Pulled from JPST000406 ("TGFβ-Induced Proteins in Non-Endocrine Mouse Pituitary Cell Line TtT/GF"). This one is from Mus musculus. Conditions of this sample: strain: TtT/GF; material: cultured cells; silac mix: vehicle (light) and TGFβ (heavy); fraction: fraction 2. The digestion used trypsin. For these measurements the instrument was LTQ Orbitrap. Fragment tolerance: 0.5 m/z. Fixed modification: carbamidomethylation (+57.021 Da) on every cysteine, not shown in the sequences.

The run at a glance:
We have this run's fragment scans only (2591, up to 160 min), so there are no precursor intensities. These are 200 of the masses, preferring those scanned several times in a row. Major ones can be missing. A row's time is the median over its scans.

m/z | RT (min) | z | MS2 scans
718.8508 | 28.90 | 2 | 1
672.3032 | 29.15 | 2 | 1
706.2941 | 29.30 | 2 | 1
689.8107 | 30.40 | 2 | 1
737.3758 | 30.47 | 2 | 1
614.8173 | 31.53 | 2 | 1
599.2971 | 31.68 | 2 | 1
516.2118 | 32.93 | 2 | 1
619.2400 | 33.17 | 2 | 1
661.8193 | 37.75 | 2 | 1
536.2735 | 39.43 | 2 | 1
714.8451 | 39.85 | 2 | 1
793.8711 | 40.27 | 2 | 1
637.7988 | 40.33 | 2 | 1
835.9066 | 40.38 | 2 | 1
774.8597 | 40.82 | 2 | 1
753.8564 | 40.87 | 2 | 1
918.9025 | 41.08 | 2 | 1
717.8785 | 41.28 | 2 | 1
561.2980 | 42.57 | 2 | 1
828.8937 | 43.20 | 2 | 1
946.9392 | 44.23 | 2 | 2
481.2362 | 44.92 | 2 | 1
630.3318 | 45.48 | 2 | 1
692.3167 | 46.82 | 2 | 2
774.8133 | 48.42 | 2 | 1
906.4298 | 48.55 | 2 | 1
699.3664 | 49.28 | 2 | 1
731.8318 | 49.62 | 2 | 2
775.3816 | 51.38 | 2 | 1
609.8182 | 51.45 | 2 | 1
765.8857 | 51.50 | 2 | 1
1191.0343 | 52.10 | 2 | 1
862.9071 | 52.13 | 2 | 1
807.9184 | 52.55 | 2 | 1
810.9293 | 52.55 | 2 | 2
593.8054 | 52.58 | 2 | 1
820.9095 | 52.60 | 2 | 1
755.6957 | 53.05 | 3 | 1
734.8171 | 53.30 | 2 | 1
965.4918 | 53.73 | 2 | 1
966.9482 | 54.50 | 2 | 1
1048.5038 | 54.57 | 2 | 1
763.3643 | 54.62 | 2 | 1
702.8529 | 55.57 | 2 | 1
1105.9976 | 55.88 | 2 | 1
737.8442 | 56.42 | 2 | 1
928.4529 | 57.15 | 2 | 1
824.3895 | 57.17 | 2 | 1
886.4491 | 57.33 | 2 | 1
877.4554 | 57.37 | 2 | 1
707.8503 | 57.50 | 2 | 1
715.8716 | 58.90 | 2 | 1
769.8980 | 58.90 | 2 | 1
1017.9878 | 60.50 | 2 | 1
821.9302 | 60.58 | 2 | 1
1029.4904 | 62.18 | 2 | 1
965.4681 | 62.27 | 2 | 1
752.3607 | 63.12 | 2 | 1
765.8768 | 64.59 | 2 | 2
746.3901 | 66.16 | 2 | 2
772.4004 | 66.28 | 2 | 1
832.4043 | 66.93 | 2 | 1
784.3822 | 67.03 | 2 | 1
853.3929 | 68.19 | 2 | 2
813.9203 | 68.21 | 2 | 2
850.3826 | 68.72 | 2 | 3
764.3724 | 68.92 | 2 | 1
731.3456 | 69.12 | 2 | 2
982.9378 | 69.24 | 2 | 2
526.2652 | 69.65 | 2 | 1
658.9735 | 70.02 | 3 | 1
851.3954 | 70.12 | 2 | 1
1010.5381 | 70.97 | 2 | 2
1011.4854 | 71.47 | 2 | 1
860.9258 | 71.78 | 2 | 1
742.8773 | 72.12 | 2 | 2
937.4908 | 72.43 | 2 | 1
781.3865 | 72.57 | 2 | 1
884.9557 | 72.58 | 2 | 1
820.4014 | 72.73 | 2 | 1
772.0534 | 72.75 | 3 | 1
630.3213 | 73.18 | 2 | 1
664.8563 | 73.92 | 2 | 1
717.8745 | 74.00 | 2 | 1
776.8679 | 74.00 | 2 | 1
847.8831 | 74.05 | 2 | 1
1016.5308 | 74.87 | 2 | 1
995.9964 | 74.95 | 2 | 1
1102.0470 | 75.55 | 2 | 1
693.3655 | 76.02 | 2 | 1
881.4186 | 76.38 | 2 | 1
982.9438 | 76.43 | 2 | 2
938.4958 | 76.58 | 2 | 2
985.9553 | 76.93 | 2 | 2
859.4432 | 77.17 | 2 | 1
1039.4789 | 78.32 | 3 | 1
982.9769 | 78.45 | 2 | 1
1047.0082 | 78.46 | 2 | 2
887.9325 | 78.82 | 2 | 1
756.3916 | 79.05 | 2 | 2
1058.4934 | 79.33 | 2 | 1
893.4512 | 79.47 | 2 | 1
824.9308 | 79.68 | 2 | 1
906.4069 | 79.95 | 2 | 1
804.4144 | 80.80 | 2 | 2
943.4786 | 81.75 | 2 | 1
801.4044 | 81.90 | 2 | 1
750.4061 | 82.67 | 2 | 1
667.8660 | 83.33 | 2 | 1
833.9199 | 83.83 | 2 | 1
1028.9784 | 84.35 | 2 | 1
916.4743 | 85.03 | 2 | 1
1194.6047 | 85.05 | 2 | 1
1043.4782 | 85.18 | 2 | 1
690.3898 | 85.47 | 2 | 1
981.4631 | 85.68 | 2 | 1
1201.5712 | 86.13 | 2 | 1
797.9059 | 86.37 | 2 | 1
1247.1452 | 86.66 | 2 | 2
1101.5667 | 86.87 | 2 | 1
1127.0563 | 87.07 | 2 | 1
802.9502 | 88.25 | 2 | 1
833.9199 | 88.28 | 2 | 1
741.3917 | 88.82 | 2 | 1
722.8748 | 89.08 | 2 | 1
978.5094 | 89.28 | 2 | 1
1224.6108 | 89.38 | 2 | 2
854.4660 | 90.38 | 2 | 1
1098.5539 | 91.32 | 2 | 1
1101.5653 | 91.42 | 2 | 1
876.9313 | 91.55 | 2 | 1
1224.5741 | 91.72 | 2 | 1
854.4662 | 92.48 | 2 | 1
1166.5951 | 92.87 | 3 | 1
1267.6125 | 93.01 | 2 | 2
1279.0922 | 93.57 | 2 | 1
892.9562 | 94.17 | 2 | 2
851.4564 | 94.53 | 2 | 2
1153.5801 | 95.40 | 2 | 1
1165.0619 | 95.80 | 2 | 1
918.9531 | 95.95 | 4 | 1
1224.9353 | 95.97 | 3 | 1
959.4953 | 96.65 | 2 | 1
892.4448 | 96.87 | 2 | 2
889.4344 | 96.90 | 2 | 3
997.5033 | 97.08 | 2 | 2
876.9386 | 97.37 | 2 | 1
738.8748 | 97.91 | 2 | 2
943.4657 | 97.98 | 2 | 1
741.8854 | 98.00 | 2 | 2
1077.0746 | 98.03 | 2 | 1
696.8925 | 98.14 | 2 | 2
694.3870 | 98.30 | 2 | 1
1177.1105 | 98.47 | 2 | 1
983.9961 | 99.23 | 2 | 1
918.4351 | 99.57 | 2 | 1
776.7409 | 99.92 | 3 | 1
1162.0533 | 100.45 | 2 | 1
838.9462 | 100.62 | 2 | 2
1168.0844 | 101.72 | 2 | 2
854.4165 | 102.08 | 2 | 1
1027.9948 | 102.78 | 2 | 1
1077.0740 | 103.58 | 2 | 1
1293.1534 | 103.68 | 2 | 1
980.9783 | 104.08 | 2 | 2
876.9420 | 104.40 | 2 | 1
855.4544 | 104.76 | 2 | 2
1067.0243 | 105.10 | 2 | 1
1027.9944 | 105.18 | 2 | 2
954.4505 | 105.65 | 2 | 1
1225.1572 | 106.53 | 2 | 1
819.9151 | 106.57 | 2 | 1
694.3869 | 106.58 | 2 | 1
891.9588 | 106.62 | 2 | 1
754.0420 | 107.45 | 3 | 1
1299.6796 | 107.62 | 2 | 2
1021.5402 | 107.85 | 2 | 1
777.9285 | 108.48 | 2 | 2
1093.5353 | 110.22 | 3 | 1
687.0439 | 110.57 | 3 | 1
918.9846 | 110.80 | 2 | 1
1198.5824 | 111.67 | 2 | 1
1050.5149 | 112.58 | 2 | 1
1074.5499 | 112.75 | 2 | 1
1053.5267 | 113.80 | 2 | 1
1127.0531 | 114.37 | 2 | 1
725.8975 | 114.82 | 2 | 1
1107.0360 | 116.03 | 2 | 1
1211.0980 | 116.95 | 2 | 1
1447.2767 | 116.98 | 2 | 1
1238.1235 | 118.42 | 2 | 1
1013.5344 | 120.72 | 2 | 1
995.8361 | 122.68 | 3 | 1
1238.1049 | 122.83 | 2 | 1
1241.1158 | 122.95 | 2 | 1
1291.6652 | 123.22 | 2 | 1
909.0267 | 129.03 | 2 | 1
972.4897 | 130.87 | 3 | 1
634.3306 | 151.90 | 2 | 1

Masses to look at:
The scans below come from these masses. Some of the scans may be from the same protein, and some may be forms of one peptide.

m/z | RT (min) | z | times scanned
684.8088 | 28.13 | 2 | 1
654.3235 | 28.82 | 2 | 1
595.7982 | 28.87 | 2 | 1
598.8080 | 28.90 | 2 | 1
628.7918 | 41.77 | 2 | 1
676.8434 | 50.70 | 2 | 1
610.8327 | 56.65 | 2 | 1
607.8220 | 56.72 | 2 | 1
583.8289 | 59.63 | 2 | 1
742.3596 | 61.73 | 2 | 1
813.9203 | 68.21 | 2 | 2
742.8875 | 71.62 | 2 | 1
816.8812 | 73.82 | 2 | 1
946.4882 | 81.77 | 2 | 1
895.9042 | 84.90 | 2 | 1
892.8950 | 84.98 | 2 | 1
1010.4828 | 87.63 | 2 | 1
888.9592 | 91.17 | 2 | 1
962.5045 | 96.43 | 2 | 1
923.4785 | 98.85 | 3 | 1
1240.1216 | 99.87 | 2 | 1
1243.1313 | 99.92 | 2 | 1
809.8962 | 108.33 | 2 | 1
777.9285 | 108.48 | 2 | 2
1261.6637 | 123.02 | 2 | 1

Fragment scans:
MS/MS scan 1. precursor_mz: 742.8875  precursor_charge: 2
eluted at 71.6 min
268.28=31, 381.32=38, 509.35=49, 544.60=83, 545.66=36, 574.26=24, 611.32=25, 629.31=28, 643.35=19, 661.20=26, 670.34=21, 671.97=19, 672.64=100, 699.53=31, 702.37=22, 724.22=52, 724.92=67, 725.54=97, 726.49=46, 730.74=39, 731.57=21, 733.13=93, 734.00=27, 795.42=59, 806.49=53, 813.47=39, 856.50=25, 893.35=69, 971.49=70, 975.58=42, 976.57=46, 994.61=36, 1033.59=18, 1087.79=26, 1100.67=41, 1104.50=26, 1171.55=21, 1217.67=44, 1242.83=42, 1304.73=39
Peptide candidates: {"LEAAEDIAYQLSR[Label:13C(6)]": "99%"}
From: Prohibitin 1 (Phb1, P67778)
Fragment annotation: y_5 672.64, y_8 971.49, y_4 509.35, b_9 976.57, b_11 1217.67, y_11 1242.83, y_9 1100.67, b_12 1304.73, b_8 813.47, y_3 381.32, y_2 268.28, b_6 629.31, b_10 1104.50, b_6-18 611.32, y_7 856.50, y_10 1171.55

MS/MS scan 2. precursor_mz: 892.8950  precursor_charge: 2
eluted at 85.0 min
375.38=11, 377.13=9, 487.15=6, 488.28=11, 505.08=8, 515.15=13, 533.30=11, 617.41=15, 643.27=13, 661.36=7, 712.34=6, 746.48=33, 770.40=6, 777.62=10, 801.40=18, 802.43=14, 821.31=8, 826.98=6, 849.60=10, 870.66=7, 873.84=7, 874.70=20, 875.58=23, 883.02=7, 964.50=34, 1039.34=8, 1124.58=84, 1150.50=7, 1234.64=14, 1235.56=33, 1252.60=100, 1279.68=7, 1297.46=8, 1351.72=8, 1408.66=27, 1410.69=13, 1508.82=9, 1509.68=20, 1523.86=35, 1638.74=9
Peptide candidates: {"TCDGVQCAFEELVEK": "99%"}
From: Ras-related protein Rab-18 (Rab18, P35293)
Fragment annotation: y_10 1252.60, y_9 1124.58, y_13 1523.86, y_8 964.50, y_10-17 1235.56, y_6 746.48, y_12 1408.66, y_7-18 875.58, b_13 1509.68, y_5 617.41, y_10-18 1234.64, b_6-18 643.27, b_5-18 515.15, b_12 1410.69, y_4 488.28, y_3 375.38, b_5 533.30, b_14 1638.74, b_3 377.13, y_11 1351.72, b_11 1297.46, b_9 1039.34, b_7 821.31, b_6 661.36, b_10-18 1150.50, b_11-18 1279.68

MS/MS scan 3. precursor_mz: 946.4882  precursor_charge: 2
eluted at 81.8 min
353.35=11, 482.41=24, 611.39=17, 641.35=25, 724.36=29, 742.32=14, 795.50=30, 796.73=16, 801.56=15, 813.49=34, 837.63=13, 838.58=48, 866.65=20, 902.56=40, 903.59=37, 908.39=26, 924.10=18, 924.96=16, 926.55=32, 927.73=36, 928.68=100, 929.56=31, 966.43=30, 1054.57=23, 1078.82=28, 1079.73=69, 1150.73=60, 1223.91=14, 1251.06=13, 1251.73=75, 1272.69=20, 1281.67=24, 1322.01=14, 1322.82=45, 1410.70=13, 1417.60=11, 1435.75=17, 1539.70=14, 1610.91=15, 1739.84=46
Peptide candidates: {"AQEQLATALQNLEEAEK[Label:13C(6)]": "99%"}
From: Tropomyosin alpha-4 chain (Tpm4, Q6IRU2)
Fragment annotation: y_11 1251.73, y_9 1079.73, y_10 1150.73, y_7 838.58, b_16 1739.84, y_12 1322.82, b_8 813.49, b_9 926.55, y_8 966.43, b_8-18 795.50, y_6 or b_7-18 724.36, b_9-18 908.39, b_6 641.35, y_4 482.41, b_12 1281.67, b_10 1054.57, y_5 611.39, y_13 1435.75, b_15 1610.91, b_7 742.32, b_14 1539.70, b_13 1410.70, y_3 353.35

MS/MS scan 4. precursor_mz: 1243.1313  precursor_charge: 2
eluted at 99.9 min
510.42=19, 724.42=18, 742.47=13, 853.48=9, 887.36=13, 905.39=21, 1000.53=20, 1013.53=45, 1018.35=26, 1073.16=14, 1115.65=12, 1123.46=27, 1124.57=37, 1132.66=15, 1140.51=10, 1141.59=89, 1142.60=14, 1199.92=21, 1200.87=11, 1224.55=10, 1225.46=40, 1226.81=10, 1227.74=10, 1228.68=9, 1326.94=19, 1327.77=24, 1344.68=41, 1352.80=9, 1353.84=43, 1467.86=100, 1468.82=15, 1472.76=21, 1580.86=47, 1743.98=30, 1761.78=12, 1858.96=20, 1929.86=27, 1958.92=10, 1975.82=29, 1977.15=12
Peptide candidates: {"AGVLSQADYLNLVQCETLEDLK[Label:13C(6)]": "99%"}
From: V-type proton ATPase subunit d 1 (Atp6v0d1, P51863)
Fragment annotation: y_12 1467.86, y_9 1141.59, y_13 1580.86, y_8 1013.53, y_11 1353.84, b_13 1344.68, y_9-17 1124.57, y_14 1743.98, b_18 1975.82, y_9-18 1123.46, y_16 1929.86, b_10 1018.35, b_13-17 1327.77, b_14 1472.76, b_9 905.39, y_15 1858.96, b_10-18 1000.53, y_4 510.42, y_6 or b_8-18 724.42, b_11 1132.66, y_12 isotope 1468.82, y_9 isotope 1142.60, y_18^2 1073.16, b_9-18 887.36, b_8 742.47, b_11-17 1115.65, b_16 1761.78, b_18-17 1958.92, y_7 853.48

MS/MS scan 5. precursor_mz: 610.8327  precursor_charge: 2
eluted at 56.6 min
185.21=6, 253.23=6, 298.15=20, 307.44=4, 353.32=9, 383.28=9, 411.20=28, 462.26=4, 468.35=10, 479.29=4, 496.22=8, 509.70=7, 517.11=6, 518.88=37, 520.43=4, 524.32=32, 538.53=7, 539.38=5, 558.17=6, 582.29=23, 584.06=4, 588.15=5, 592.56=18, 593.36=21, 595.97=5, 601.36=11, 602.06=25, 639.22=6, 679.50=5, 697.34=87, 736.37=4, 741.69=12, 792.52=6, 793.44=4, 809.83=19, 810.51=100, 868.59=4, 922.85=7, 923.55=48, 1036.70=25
Peptide candidates: {"AILILDNDGDR[Label:13C(6)]": "99%"}
From: Coatomer subunit zeta-1 (Copz1, P61924)
Fragment annotation: y_7 810.51, y_6 697.34, y_8 923.55, y_9^2 518.88, b_5 524.32, b_4 411.20, y_9 1036.70, parent-18^2 602.06, y_5 582.29, b_3 298.15, y_4 468.35, a_4 383.28, y_3 353.32, y_7-18 792.52, b_2 185.21, y_6-18 679.50, b_7-17 736.37, b_8 868.59, y_8^2 462.26

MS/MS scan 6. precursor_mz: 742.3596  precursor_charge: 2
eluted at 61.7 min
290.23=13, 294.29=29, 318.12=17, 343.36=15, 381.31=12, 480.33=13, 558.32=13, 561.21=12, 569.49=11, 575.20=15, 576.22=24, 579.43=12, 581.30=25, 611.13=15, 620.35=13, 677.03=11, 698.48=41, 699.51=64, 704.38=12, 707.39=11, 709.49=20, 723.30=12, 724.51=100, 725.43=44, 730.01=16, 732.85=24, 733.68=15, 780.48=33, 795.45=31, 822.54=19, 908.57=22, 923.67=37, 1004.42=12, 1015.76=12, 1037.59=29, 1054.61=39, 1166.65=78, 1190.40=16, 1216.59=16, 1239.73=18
Peptide candidates: {"WMEEQAQSLIDK[Label:13C(6)]": "99%"}
From: U1 small nuclear ribonucleoprotein C (Snrpc, Q62241)
Fragment annotation: y_10 1166.65, y_7 780.48, y_9 1037.59, y_5 581.30, b_4 576.22, y_8 908.57, y_6 709.49, b_2 318.12, b_10 1216.59, a_2 290.23, b_4-18 558.32, y_3 381.31, b_5 704.38

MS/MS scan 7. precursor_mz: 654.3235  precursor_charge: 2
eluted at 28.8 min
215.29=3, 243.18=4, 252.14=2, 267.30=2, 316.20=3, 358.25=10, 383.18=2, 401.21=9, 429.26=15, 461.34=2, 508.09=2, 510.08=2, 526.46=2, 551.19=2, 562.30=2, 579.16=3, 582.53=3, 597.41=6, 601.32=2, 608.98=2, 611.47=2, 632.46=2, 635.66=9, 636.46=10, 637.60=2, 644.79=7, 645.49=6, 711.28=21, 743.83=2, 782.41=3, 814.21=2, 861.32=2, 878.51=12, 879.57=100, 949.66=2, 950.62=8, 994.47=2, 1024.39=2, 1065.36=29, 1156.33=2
Peptide candidates: {"IEDAPAPSTSADK[Label:13C(6)]": "90%"}
From: Nuclear autoantigenic sperm protein (Nasp, Q99MD9)
Fragment annotation: y_9 879.57, y_11 1065.36, y_7 711.28, b_4 429.26, b_3 358.25, a_4 401.21, y_10 950.62, parent-18^2 645.49, b_2 243.18, a_2 215.29, y_8 782.41, b_6-18 579.16, b_5 526.46

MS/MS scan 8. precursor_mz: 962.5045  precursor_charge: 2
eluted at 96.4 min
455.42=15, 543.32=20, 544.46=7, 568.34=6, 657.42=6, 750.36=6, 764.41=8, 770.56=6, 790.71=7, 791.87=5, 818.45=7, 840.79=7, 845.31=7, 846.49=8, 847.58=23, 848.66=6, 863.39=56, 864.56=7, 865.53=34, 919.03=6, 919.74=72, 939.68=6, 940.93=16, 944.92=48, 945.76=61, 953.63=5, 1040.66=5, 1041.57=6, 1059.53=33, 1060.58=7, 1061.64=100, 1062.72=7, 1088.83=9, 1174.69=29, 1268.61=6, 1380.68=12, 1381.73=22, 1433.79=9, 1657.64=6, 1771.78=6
Peptide candidates: {"VDYIMQLPVPMDAALNK[Label:13C(6)]": "90%"}
From: Ubiquitin carboxyl-terminal hydrolase 5 (Usp5, P56399)
Fragment annotation: y_10 1061.64, b_7 863.39, y_8 865.53, b_9 1059.53, y_11 1174.69, y_13 1433.79, b_7 isotope 864.56, b_7-18 845.31, b_9 isotope 1060.58, y_10 isotope 1062.72, b_9-18 1041.57, b_16 1771.78, b_6 750.36, parent-18^2 953.63

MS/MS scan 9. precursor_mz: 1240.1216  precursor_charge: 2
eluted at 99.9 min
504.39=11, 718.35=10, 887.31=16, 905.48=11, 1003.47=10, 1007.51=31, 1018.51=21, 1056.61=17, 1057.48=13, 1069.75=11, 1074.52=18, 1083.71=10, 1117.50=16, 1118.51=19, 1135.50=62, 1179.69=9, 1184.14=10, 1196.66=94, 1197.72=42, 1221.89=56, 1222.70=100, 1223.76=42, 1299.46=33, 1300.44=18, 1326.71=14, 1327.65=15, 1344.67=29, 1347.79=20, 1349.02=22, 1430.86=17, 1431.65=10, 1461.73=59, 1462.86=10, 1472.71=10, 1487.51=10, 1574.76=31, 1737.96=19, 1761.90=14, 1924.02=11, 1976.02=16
Compared with scan 4, this peptide measures about 6.02 Da lighter. Shared peaks include scan 4's b_9, b_10, b_13, b_14, b_16 and b_18. Shifted by that mass: that scan's y_4 to 504.39, y_8 to 1007.51, y_9 to 1135.50, y_11 to 1347.79, y_12 to 1461.73.
Peptide candidates: {"AGVLSQADYLNLVQCETLEDLK": "90%"}
From: V-type proton ATPase subunit d 1 (Atp6v0d1, P51863)
Fragment annotation: y_9 1135.50, y_12 1461.73, y_8 1007.51, y_13 1574.76, b_13 1344.67, b_10 1018.51, y_11 1347.79, y_9-17 1118.51, y_14 1737.96, b_9-18 887.31, y_9-18 1117.50, b_18 1976.02, b_13-17 1327.65, b_13-18 1326.71, b_16 1761.90, y_16 1924.02, y_4 504.39, b_9 905.48, y_6 718.35, y_12 isotope 1462.86, b_14 1472.71

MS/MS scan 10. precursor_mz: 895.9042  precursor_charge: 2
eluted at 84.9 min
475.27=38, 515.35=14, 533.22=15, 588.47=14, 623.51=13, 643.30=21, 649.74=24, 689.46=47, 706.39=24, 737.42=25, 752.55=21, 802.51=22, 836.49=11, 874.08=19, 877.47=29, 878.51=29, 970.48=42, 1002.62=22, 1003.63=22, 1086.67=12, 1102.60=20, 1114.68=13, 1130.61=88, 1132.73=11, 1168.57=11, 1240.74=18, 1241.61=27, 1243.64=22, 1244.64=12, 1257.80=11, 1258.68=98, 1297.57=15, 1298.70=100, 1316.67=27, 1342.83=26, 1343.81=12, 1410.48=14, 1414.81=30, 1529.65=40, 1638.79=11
Relative to scan 2, this peptide measures about 6.02 Da heavier. The peaks in common include scan 2's b_5, b_11, b_12 and b_14. Moved by the same mass: that scan's y_5 to 623.51, y_6 to 752.55, y_8 to 970.48, y_9 to 1130.61, y_10 to 1258.68.
Peptide candidates: {"TCDGVQCAFEELVEK[Label:13C(6)]": "99%"}
From: Ras-related protein Rab-18 (Rab18, P35293)
Fragment annotation: y_10 1258.68, y_9 1130.61, y_8 970.48, y_13 1529.65, y_12 1414.81, y_10-17 1241.61, b_6-18 643.30, y_6 752.55, y_10-18 1240.74, b_5 533.22, b_11 1297.57, b_5-18 515.35, b_12 1410.48, y_5 623.51, b_14 1638.79, b_10 1168.57, y_14-18^2 836.49

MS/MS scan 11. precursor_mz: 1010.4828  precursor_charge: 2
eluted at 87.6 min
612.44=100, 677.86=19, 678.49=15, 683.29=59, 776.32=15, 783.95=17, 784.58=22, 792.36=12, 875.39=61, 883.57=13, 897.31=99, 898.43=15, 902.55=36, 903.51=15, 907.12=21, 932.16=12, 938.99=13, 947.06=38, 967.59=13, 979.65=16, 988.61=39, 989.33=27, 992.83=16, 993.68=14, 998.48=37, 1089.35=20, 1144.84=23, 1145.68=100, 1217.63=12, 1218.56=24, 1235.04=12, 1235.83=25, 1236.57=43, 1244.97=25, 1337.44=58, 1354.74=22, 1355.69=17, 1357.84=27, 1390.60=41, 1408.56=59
Peptide candidates: {"GADCCVLVFDVTAPNTFK[Label:13C(6)]": "90%"}
From: Ras-related protein Rab-7a (Rab7a, P51150)
Fragment annotation: y_10 1145.68, y_5 612.44, b_8 875.39, b_13 1408.56, y_6 683.29, b_12 1337.44, b_11 1236.57, b_13-18 1390.60, y_9 998.48, y_12 1357.84, b_11-18 1218.56, y_7 784.58, b_7 776.32, y_8 883.57

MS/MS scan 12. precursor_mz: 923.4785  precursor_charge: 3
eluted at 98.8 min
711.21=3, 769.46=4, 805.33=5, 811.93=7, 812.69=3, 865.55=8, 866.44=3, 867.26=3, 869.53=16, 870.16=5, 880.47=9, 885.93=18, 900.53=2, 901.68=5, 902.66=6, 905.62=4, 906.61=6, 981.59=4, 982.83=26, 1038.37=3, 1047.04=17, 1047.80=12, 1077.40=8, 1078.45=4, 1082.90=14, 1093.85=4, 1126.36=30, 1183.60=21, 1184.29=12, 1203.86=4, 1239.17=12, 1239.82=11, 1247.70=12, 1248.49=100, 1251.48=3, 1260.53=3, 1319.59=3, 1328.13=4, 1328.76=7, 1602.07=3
Peptide candidates: {"ICEDSAEILDSDVLDR[Label:13C(6)]PLNIMIPK[Label:13C(6)]": "99%"}
From: Transportin-1 (Tnpo1, Q8BFY9)
Fragment annotation: y_22^2 1248.49, y_20^2 1126.36, y_17^2 982.83, y_21^2 1183.60, y_23^3 885.93, y_18^2 1047.04, y_15^2 869.53, y_19^2 1082.90, y_22-18^2 1239.17, y_14^2 811.93, b_7 805.33, y_23^2 1328.13, y_9 1093.85, b_21^2 1203.86, y_12^2 711.21

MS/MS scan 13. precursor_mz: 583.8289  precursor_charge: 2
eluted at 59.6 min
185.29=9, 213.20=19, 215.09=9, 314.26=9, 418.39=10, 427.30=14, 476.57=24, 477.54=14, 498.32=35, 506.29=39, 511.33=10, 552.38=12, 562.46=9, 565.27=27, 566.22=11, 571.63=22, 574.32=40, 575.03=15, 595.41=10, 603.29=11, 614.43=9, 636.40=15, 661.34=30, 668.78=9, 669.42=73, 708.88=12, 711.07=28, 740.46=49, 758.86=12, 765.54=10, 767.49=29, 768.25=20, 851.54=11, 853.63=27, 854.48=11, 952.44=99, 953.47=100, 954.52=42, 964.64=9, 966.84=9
Peptide candidates: {"DVVLAYPEVR[Label:13C(6)]": "99%"}
From: ATP-dependent RNA helicase A (Dhx9, O70133)
Fragment annotation: y_8 952.44, y_5 669.42, y_6 740.46, y_4 506.29, b_5 498.32, b_6 661.34, y_7 853.63, parent-18^2 575.03, b_4 427.30, y_7 isotope 854.48, b_2 215.09, b_3 314.26

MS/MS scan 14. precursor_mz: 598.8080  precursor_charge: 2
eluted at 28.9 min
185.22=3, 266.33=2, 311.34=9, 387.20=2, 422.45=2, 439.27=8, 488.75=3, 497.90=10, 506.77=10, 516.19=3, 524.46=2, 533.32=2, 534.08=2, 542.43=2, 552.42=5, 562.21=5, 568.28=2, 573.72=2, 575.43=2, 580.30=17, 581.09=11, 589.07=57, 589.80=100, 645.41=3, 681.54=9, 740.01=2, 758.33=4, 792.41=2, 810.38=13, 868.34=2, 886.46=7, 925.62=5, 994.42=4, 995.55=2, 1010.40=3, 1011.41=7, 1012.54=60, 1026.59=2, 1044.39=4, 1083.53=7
Peptide candidates: {"IASDEEIQGTK[Label:13C(6)]": "99%"}
From: Palladin (Palld, Q9ET54)
Fragment annotation: parent-18^2 589.80, y_9 1012.54, y_7 810.38, y_9-18^2 497.90, y_9^2 506.77, y_3 311.34, y_6 681.54, y_4 439.27, b_8 886.46, y_10 1083.53, y_5 552.42, y_9-18 994.42, b_10 1044.39, b_7 758.33, b_6 645.41, b_2 185.22, b_5 516.19, b_4 387.20, b_10-18 1026.59

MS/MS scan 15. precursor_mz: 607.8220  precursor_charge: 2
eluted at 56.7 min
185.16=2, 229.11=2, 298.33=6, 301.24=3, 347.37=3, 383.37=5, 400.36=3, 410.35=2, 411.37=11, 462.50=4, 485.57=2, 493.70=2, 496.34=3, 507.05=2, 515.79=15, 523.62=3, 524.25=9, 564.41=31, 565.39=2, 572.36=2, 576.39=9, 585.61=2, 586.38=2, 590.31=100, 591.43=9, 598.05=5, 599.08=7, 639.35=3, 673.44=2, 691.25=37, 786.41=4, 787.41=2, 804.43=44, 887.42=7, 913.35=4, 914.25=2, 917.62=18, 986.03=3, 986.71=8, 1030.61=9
Against scan 5, this peptide measures about 6.02 Da lighter. The peaks in common include that scan's b_2, b_3, b_4 and b_5. Moved by the same mass: that scan's y_3 to 347.37, y_4 to 462.50, y_5 to 576.39, y_6 to 691.25, y_7 to 804.43.
Peptide candidates: {"AILILDNDGDR": "99%"}
From: Coatomer subunit zeta-1 (Copz1, P61924)
Fragment annotation: y_7 804.43, y_6 691.25, y_8 917.62, y_9^2 515.79, b_4 411.37, y_9 1030.61, b_5 524.25, y_5 576.39, parent-18^2 599.08, b_3 298.33, a_4 383.37, y_4 462.50, y_7-18 786.41, b_6 639.35, y_3 347.37, y_10^2 572.36, y_6-18 673.44, b_2 185.16

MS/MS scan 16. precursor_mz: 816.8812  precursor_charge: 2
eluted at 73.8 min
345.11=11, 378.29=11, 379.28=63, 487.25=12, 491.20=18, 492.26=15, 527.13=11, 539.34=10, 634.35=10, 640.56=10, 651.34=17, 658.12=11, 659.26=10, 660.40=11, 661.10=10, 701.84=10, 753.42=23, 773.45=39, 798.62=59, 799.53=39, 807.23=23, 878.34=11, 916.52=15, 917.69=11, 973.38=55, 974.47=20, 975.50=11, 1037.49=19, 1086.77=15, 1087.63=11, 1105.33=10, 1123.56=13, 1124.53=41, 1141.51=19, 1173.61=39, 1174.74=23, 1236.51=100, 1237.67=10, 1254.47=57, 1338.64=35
Peptide candidates: {"YMTISDEWDIPEK[Label:13C(6)]": "99%"}
From: Eukaryotic translation initiation factor 3 subunit B (Eif3b, Q8JZQ9)
Fragment annotation: b_10-18 1236.51, y_3 379.28, b_10 1254.47, y_9 1124.53, y_11 1338.64, b_9 1141.51, y_8 1037.49, b_4-18 491.20, b_3-18 378.29

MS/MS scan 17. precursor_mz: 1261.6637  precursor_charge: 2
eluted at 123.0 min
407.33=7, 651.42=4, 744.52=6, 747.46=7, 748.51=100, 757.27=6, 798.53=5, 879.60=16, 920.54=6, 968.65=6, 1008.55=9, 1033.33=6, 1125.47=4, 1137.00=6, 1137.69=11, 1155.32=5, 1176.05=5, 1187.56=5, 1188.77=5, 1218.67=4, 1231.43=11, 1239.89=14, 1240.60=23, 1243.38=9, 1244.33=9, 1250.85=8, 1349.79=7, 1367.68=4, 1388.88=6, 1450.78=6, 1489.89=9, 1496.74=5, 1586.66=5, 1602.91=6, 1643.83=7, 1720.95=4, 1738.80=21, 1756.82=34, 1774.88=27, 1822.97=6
Peptide candidates: {"LSTVASTDILATVLEEMPPFPER[Label:13C(6)]": "90%"}
From: AP-2 complex subunit alpha-2 (Ap2a2, P17427)
Fragment annotation: y_6 748.51, b_17-18 1756.82, b_17 1774.88, y_7 879.60, y_9 1137.69, y_8 1008.55, y_10 1250.85, y_3 407.33, b_16 1643.83, y_11 1349.79, a_8 747.46, y_12 1450.78, b_8-18 757.27, b_15-18 1496.74, y_5 651.42, b_14-18 1367.68

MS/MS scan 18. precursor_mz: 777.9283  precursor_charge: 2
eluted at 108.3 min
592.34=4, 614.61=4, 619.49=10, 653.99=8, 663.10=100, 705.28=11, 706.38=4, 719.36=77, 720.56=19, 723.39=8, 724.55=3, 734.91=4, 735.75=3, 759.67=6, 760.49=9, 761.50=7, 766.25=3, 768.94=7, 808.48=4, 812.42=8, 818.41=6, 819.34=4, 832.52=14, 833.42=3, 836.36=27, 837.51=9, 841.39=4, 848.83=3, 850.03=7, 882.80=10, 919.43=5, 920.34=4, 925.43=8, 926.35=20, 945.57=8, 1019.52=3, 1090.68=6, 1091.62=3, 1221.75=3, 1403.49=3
Peptide candidates: {"EGFFELIPQDLIK[Label:13C(6)]": "90%"}
From: E3 ubiquitin-protein ligase NEDD4 (Nedd4, P46935)
Fragment annotation: y_6 719.36, b_7 836.36, y_7 832.52, b_6-18 705.28, b_7 isotope 837.51, y_8 945.57, b_6 723.39, parent-18^2 768.94, b_7-18 818.41, b_5-18 592.34, b_7-18 isotope 819.34, b_6-18 isotope 706.38, a_7 808.48, y_10 1221.75, y_7 isotope 833.42, b_6 isotope 724.55

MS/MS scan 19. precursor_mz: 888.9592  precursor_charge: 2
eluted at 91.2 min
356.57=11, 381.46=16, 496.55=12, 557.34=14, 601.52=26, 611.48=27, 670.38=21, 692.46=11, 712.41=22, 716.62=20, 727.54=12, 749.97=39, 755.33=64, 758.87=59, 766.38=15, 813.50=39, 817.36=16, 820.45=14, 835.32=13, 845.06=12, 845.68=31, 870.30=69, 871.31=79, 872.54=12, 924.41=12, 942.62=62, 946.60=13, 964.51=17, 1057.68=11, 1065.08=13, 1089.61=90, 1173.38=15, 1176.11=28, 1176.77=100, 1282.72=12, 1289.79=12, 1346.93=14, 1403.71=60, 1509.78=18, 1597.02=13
Peptide candidates: {"LFIGGLSFETTDDSLR[Label:13C(6)]": "99%"}
From: Heterogeneous nuclear ribonucleoprotein A3 (Hnrnpa3, Q8BG05)
Fragment annotation: y_10 1176.77, y_9 1089.61, y_8 942.62, y_13 1403.71, y_14^2 758.87, y_7 813.50, y_5 611.48, b_6 601.52, y_6 712.41, b_7-18 670.38, b_9 964.51, y_3 381.46, y_12 1346.93, b_15 1597.02, b_9-18 946.60, y_11 1289.79, y_8-18 924.41, y_4 496.55

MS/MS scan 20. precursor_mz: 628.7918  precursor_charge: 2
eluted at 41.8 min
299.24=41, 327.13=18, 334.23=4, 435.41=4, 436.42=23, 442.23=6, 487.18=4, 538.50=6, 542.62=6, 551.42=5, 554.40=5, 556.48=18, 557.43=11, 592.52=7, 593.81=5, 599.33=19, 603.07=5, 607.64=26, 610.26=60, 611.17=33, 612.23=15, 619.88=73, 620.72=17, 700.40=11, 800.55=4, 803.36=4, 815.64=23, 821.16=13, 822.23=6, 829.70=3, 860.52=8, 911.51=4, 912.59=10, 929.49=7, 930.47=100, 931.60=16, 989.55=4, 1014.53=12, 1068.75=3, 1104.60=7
Peptide candidates: {"YYDDTYPSVK[Label:13C(6)]": "99%"}
From: Coatomer subunit zeta-1 (Copz1, P61924)
Fragment annotation: y_8 930.47, parent-18^2 619.88, a_2 299.24, y_4 436.42, y_7 815.64, y_5 599.33, b_2 327.13, y_8 isotope 931.60, b_6 821.16, y_6 700.40, y_8-18 912.59, b_9 1104.60, b_6 isotope 822.23, b_3 442.23, b_6-18 803.36

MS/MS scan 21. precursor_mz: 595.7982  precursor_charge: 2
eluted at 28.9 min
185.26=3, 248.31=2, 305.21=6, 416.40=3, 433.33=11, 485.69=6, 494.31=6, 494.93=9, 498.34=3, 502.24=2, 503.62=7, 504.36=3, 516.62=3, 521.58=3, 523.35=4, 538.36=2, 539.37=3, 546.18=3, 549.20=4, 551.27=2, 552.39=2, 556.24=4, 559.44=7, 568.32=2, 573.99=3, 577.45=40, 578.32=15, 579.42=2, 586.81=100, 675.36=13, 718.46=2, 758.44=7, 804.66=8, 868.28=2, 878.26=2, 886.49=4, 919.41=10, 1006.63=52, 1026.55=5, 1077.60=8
Compared with scan 14, this peptide measures about 6.02 Da lighter. The peaks in common include that scan's b_2, b_7 and b_8. Shifted by that mass: that scan's y_3 to 305.21, y_4 to 433.33, y_6 to 675.36, y_7 to 804.66, y_9 to 1006.63.
Peptide candidates: {"IASDEEIQGTK": "99%"}
From: Palladin (Palld, Q9ET54)
Fragment annotation: parent-18^2 586.81, y_9 1006.63, y_6 675.36, y_4 433.33, y_8 919.41, y_9-18^2 494.93, y_7 804.66, y_10 1077.60, b_7 758.44, y_3 305.21, b_10-18 1026.55, b_8 886.49, y_10^2 539.37, b_5-18 498.34, y_4-17 416.40, b_2 185.26, y_2 248.31

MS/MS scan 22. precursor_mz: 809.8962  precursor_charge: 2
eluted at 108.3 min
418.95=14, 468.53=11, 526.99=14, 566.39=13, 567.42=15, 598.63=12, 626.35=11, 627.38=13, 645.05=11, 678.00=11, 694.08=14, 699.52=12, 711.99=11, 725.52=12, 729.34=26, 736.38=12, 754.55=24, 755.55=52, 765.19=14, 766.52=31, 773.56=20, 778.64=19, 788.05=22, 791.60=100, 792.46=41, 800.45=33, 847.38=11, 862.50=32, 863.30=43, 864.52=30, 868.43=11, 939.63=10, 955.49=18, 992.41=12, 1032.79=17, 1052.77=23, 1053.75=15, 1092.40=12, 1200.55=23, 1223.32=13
Peptide candidates: {"GFDVFNALDLMENK[Label:13C(6)]": "99%"}
From: Glycylpeptide N-tetradecanoyltransferase 1 (Nmt1, O70310) (or a close relative)
Fragment annotation: y_6 755.55, parent-18^2 800.45, y_10 1200.55, b_4 418.95, y_4 or y_9^2 526.99, b_5 566.39, b_10 1092.40, y_7 868.43, b_8-17 847.38, y_8 939.63

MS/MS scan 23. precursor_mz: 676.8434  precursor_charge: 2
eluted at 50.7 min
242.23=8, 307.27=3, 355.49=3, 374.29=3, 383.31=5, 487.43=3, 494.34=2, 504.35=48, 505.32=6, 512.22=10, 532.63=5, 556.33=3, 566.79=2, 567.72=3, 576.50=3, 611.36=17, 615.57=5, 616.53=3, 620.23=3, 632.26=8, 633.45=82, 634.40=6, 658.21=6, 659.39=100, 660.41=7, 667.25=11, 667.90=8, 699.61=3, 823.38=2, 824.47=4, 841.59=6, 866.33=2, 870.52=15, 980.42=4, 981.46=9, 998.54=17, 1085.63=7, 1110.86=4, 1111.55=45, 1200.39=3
Peptide candidates: {"LQIQCVVEDDK[Label:13C(6)]": "99%"}
From: Elongation factor 1-delta (Eef1d, P57776) (or a close relative)
Fragment annotation: y_9 1111.55, y_5 611.36, y_8 998.54, y_7 870.52, y_4 512.22, y_8-17 981.46, parent-18^2 667.90, b_2 242.23, b_9 1085.63, b_7 841.59, y_3 383.31, y_8-18 980.42, b_7-17 824.47, y_9^2 556.33, y_4-18 494.34

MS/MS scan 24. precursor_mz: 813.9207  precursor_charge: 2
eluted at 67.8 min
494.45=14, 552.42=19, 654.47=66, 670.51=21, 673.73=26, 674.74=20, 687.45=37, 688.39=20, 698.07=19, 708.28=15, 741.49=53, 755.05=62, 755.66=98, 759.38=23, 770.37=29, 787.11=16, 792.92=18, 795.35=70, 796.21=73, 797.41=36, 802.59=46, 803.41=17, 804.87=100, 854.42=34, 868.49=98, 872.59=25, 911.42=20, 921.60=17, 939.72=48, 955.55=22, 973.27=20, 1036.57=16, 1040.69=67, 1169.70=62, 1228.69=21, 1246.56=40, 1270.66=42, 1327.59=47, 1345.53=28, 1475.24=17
Peptide candidates: {"VGEATETALTCLVEK[Label:13C(6)]": "99%"}
From: Sarcoplasmic/endoplasmic reticulum calcium ATPase 2 (Atp2a2, O55143) (or a close relative)
Fragment annotation: parent-18^2 804.87, y_6 or y_14-18^2 755.66, y_7 868.49, y_9 1040.69, y_5 654.47, y_10 1169.70, b_8-18 741.49, y_8 939.72, y_11 1270.66, b_12 1246.56, b_9-18 854.42, b_13 1345.53, b_9 872.59, b_8 759.38, b_10-18 955.55, b_7-18 670.51, b_12-18 1228.69, y_8-18 921.60, y_4 494.45

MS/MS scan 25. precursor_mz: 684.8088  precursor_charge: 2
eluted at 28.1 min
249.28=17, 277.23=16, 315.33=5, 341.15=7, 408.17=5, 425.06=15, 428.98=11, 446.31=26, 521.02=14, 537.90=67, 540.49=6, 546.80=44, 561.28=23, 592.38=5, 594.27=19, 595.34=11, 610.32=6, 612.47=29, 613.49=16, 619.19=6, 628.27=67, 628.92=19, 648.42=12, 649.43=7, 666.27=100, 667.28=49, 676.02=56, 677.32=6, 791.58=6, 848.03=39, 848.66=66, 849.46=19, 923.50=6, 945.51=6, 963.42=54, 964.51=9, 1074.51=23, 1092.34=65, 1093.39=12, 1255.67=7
Peptide candidates: {"IYEDGDDDMK[Label:13C(6)]R[Label:13C(6)]": "99%"}
From: Calcyclin-binding protein (Cacybp, Q9CXW3)
Fragment annotation: y_9-18^2 537.90, y_10^2 628.27, y_7 848.66, y_9 1092.34, parent-18^2 676.02, y_8 963.42, y_9^2 546.80, y_3 446.31, y_4 561.28, y_9-18 1074.51, a_2 249.28, b_2 277.23, y_7^2 425.06, b_4 521.02, y_9 isotope 1093.39, y_8 isotope 964.51, y_10 1255.67, y_10-18^2 619.19, y_8-18 945.51, y_6 791.58, b_8 923.50, y_2 315.33

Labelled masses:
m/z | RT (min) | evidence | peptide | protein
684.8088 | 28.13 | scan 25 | IYEDGDDDMK[Label:13C(6)]R[Label:13C(6)] | Cacybp
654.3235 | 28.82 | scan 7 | IEDAPAPSTSADK[Label:13C(6)] | Nasp
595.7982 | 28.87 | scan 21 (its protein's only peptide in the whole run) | IASDEEIQGTK | Palld (rests on one peptide)
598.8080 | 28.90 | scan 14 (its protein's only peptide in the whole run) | IASDEEIQGTK[Label:13C(6)] | Palld (rests on one peptide)
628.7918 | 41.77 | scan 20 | YYDDTYPSVK[Label:13C(6)] | Copz1
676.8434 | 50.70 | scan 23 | LQIQCVVEDDK[Label:13C(6)] | Eef1d (or a close relative)
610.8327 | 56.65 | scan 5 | AILILDNDGDR[Label:13C(6)] | Copz1
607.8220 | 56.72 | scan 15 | AILILDNDGDR | Copz1
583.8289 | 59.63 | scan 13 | DVVLAYPEVR[Label:13C(6)] | Dhx9
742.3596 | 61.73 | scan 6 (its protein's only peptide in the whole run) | WMEEQAQSLIDK[Label:13C(6)] | Snrpc (rests on one peptide)
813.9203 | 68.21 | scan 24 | VGEATETALTCLVEK[Label:13C(6)] | Atp2a2 (or a close relative)
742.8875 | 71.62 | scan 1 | LEAAEDIAYQLSR[Label:13C(6)] | Phb1
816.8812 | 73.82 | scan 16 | YMTISDEWDIPEK[Label:13C(6)] | Eif3b
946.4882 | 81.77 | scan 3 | AQEQLATALQNLEEAEK[Label:13C(6)] | Tpm4
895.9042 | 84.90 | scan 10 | TCDGVQCAFEELVEK[Label:13C(6)] | Rab18
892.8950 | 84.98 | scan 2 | TCDGVQCAFEELVEK | Rab18
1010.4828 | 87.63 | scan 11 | GADCCVLVFDVTAPNTFK[Label:13C(6)] | Rab7a
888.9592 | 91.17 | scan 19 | LFIGGLSFETTDDSLR[Label:13C(6)] | Hnrnpa3
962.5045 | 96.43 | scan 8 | VDYIMQLPVPMDAALNK[Label:13C(6)] | Usp5
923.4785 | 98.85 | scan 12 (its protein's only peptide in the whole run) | ICEDSAEILDSDVLDR[Label:13C(6)]PLNIMIPK[Label:13C(6)] | Tnpo1 (rests on one peptide)
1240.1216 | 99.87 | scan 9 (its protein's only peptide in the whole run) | AGVLSQADYLNLVQCETLEDLK | Atp6v0d1 (rests on one peptide)
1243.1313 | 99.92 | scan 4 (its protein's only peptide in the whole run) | AGVLSQADYLNLVQCETLEDLK[Label:13C(6)] | Atp6v0d1 (rests on one peptide)
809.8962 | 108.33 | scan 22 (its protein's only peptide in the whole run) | GFDVFNALDLMENK[Label:13C(6)] | Nmt1 (or a close relative) (rests on one peptide)
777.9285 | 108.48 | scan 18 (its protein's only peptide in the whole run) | EGFFELIPQDLIK[Label:13C(6)] | Nedd4 (rests on one peptide)
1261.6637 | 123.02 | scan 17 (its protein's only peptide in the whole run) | LSTVASTDILATVLEEMPPFPER[Label:13C(6)] | Ap2a2 (rests on one peptide)

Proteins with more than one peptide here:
- Scans 5, 15 and 20: 2 peptides of Coatomer subunit zeta-1 (Copz1, P61924). These scans cover residues 15-25 and 30-39 of its 177 residues.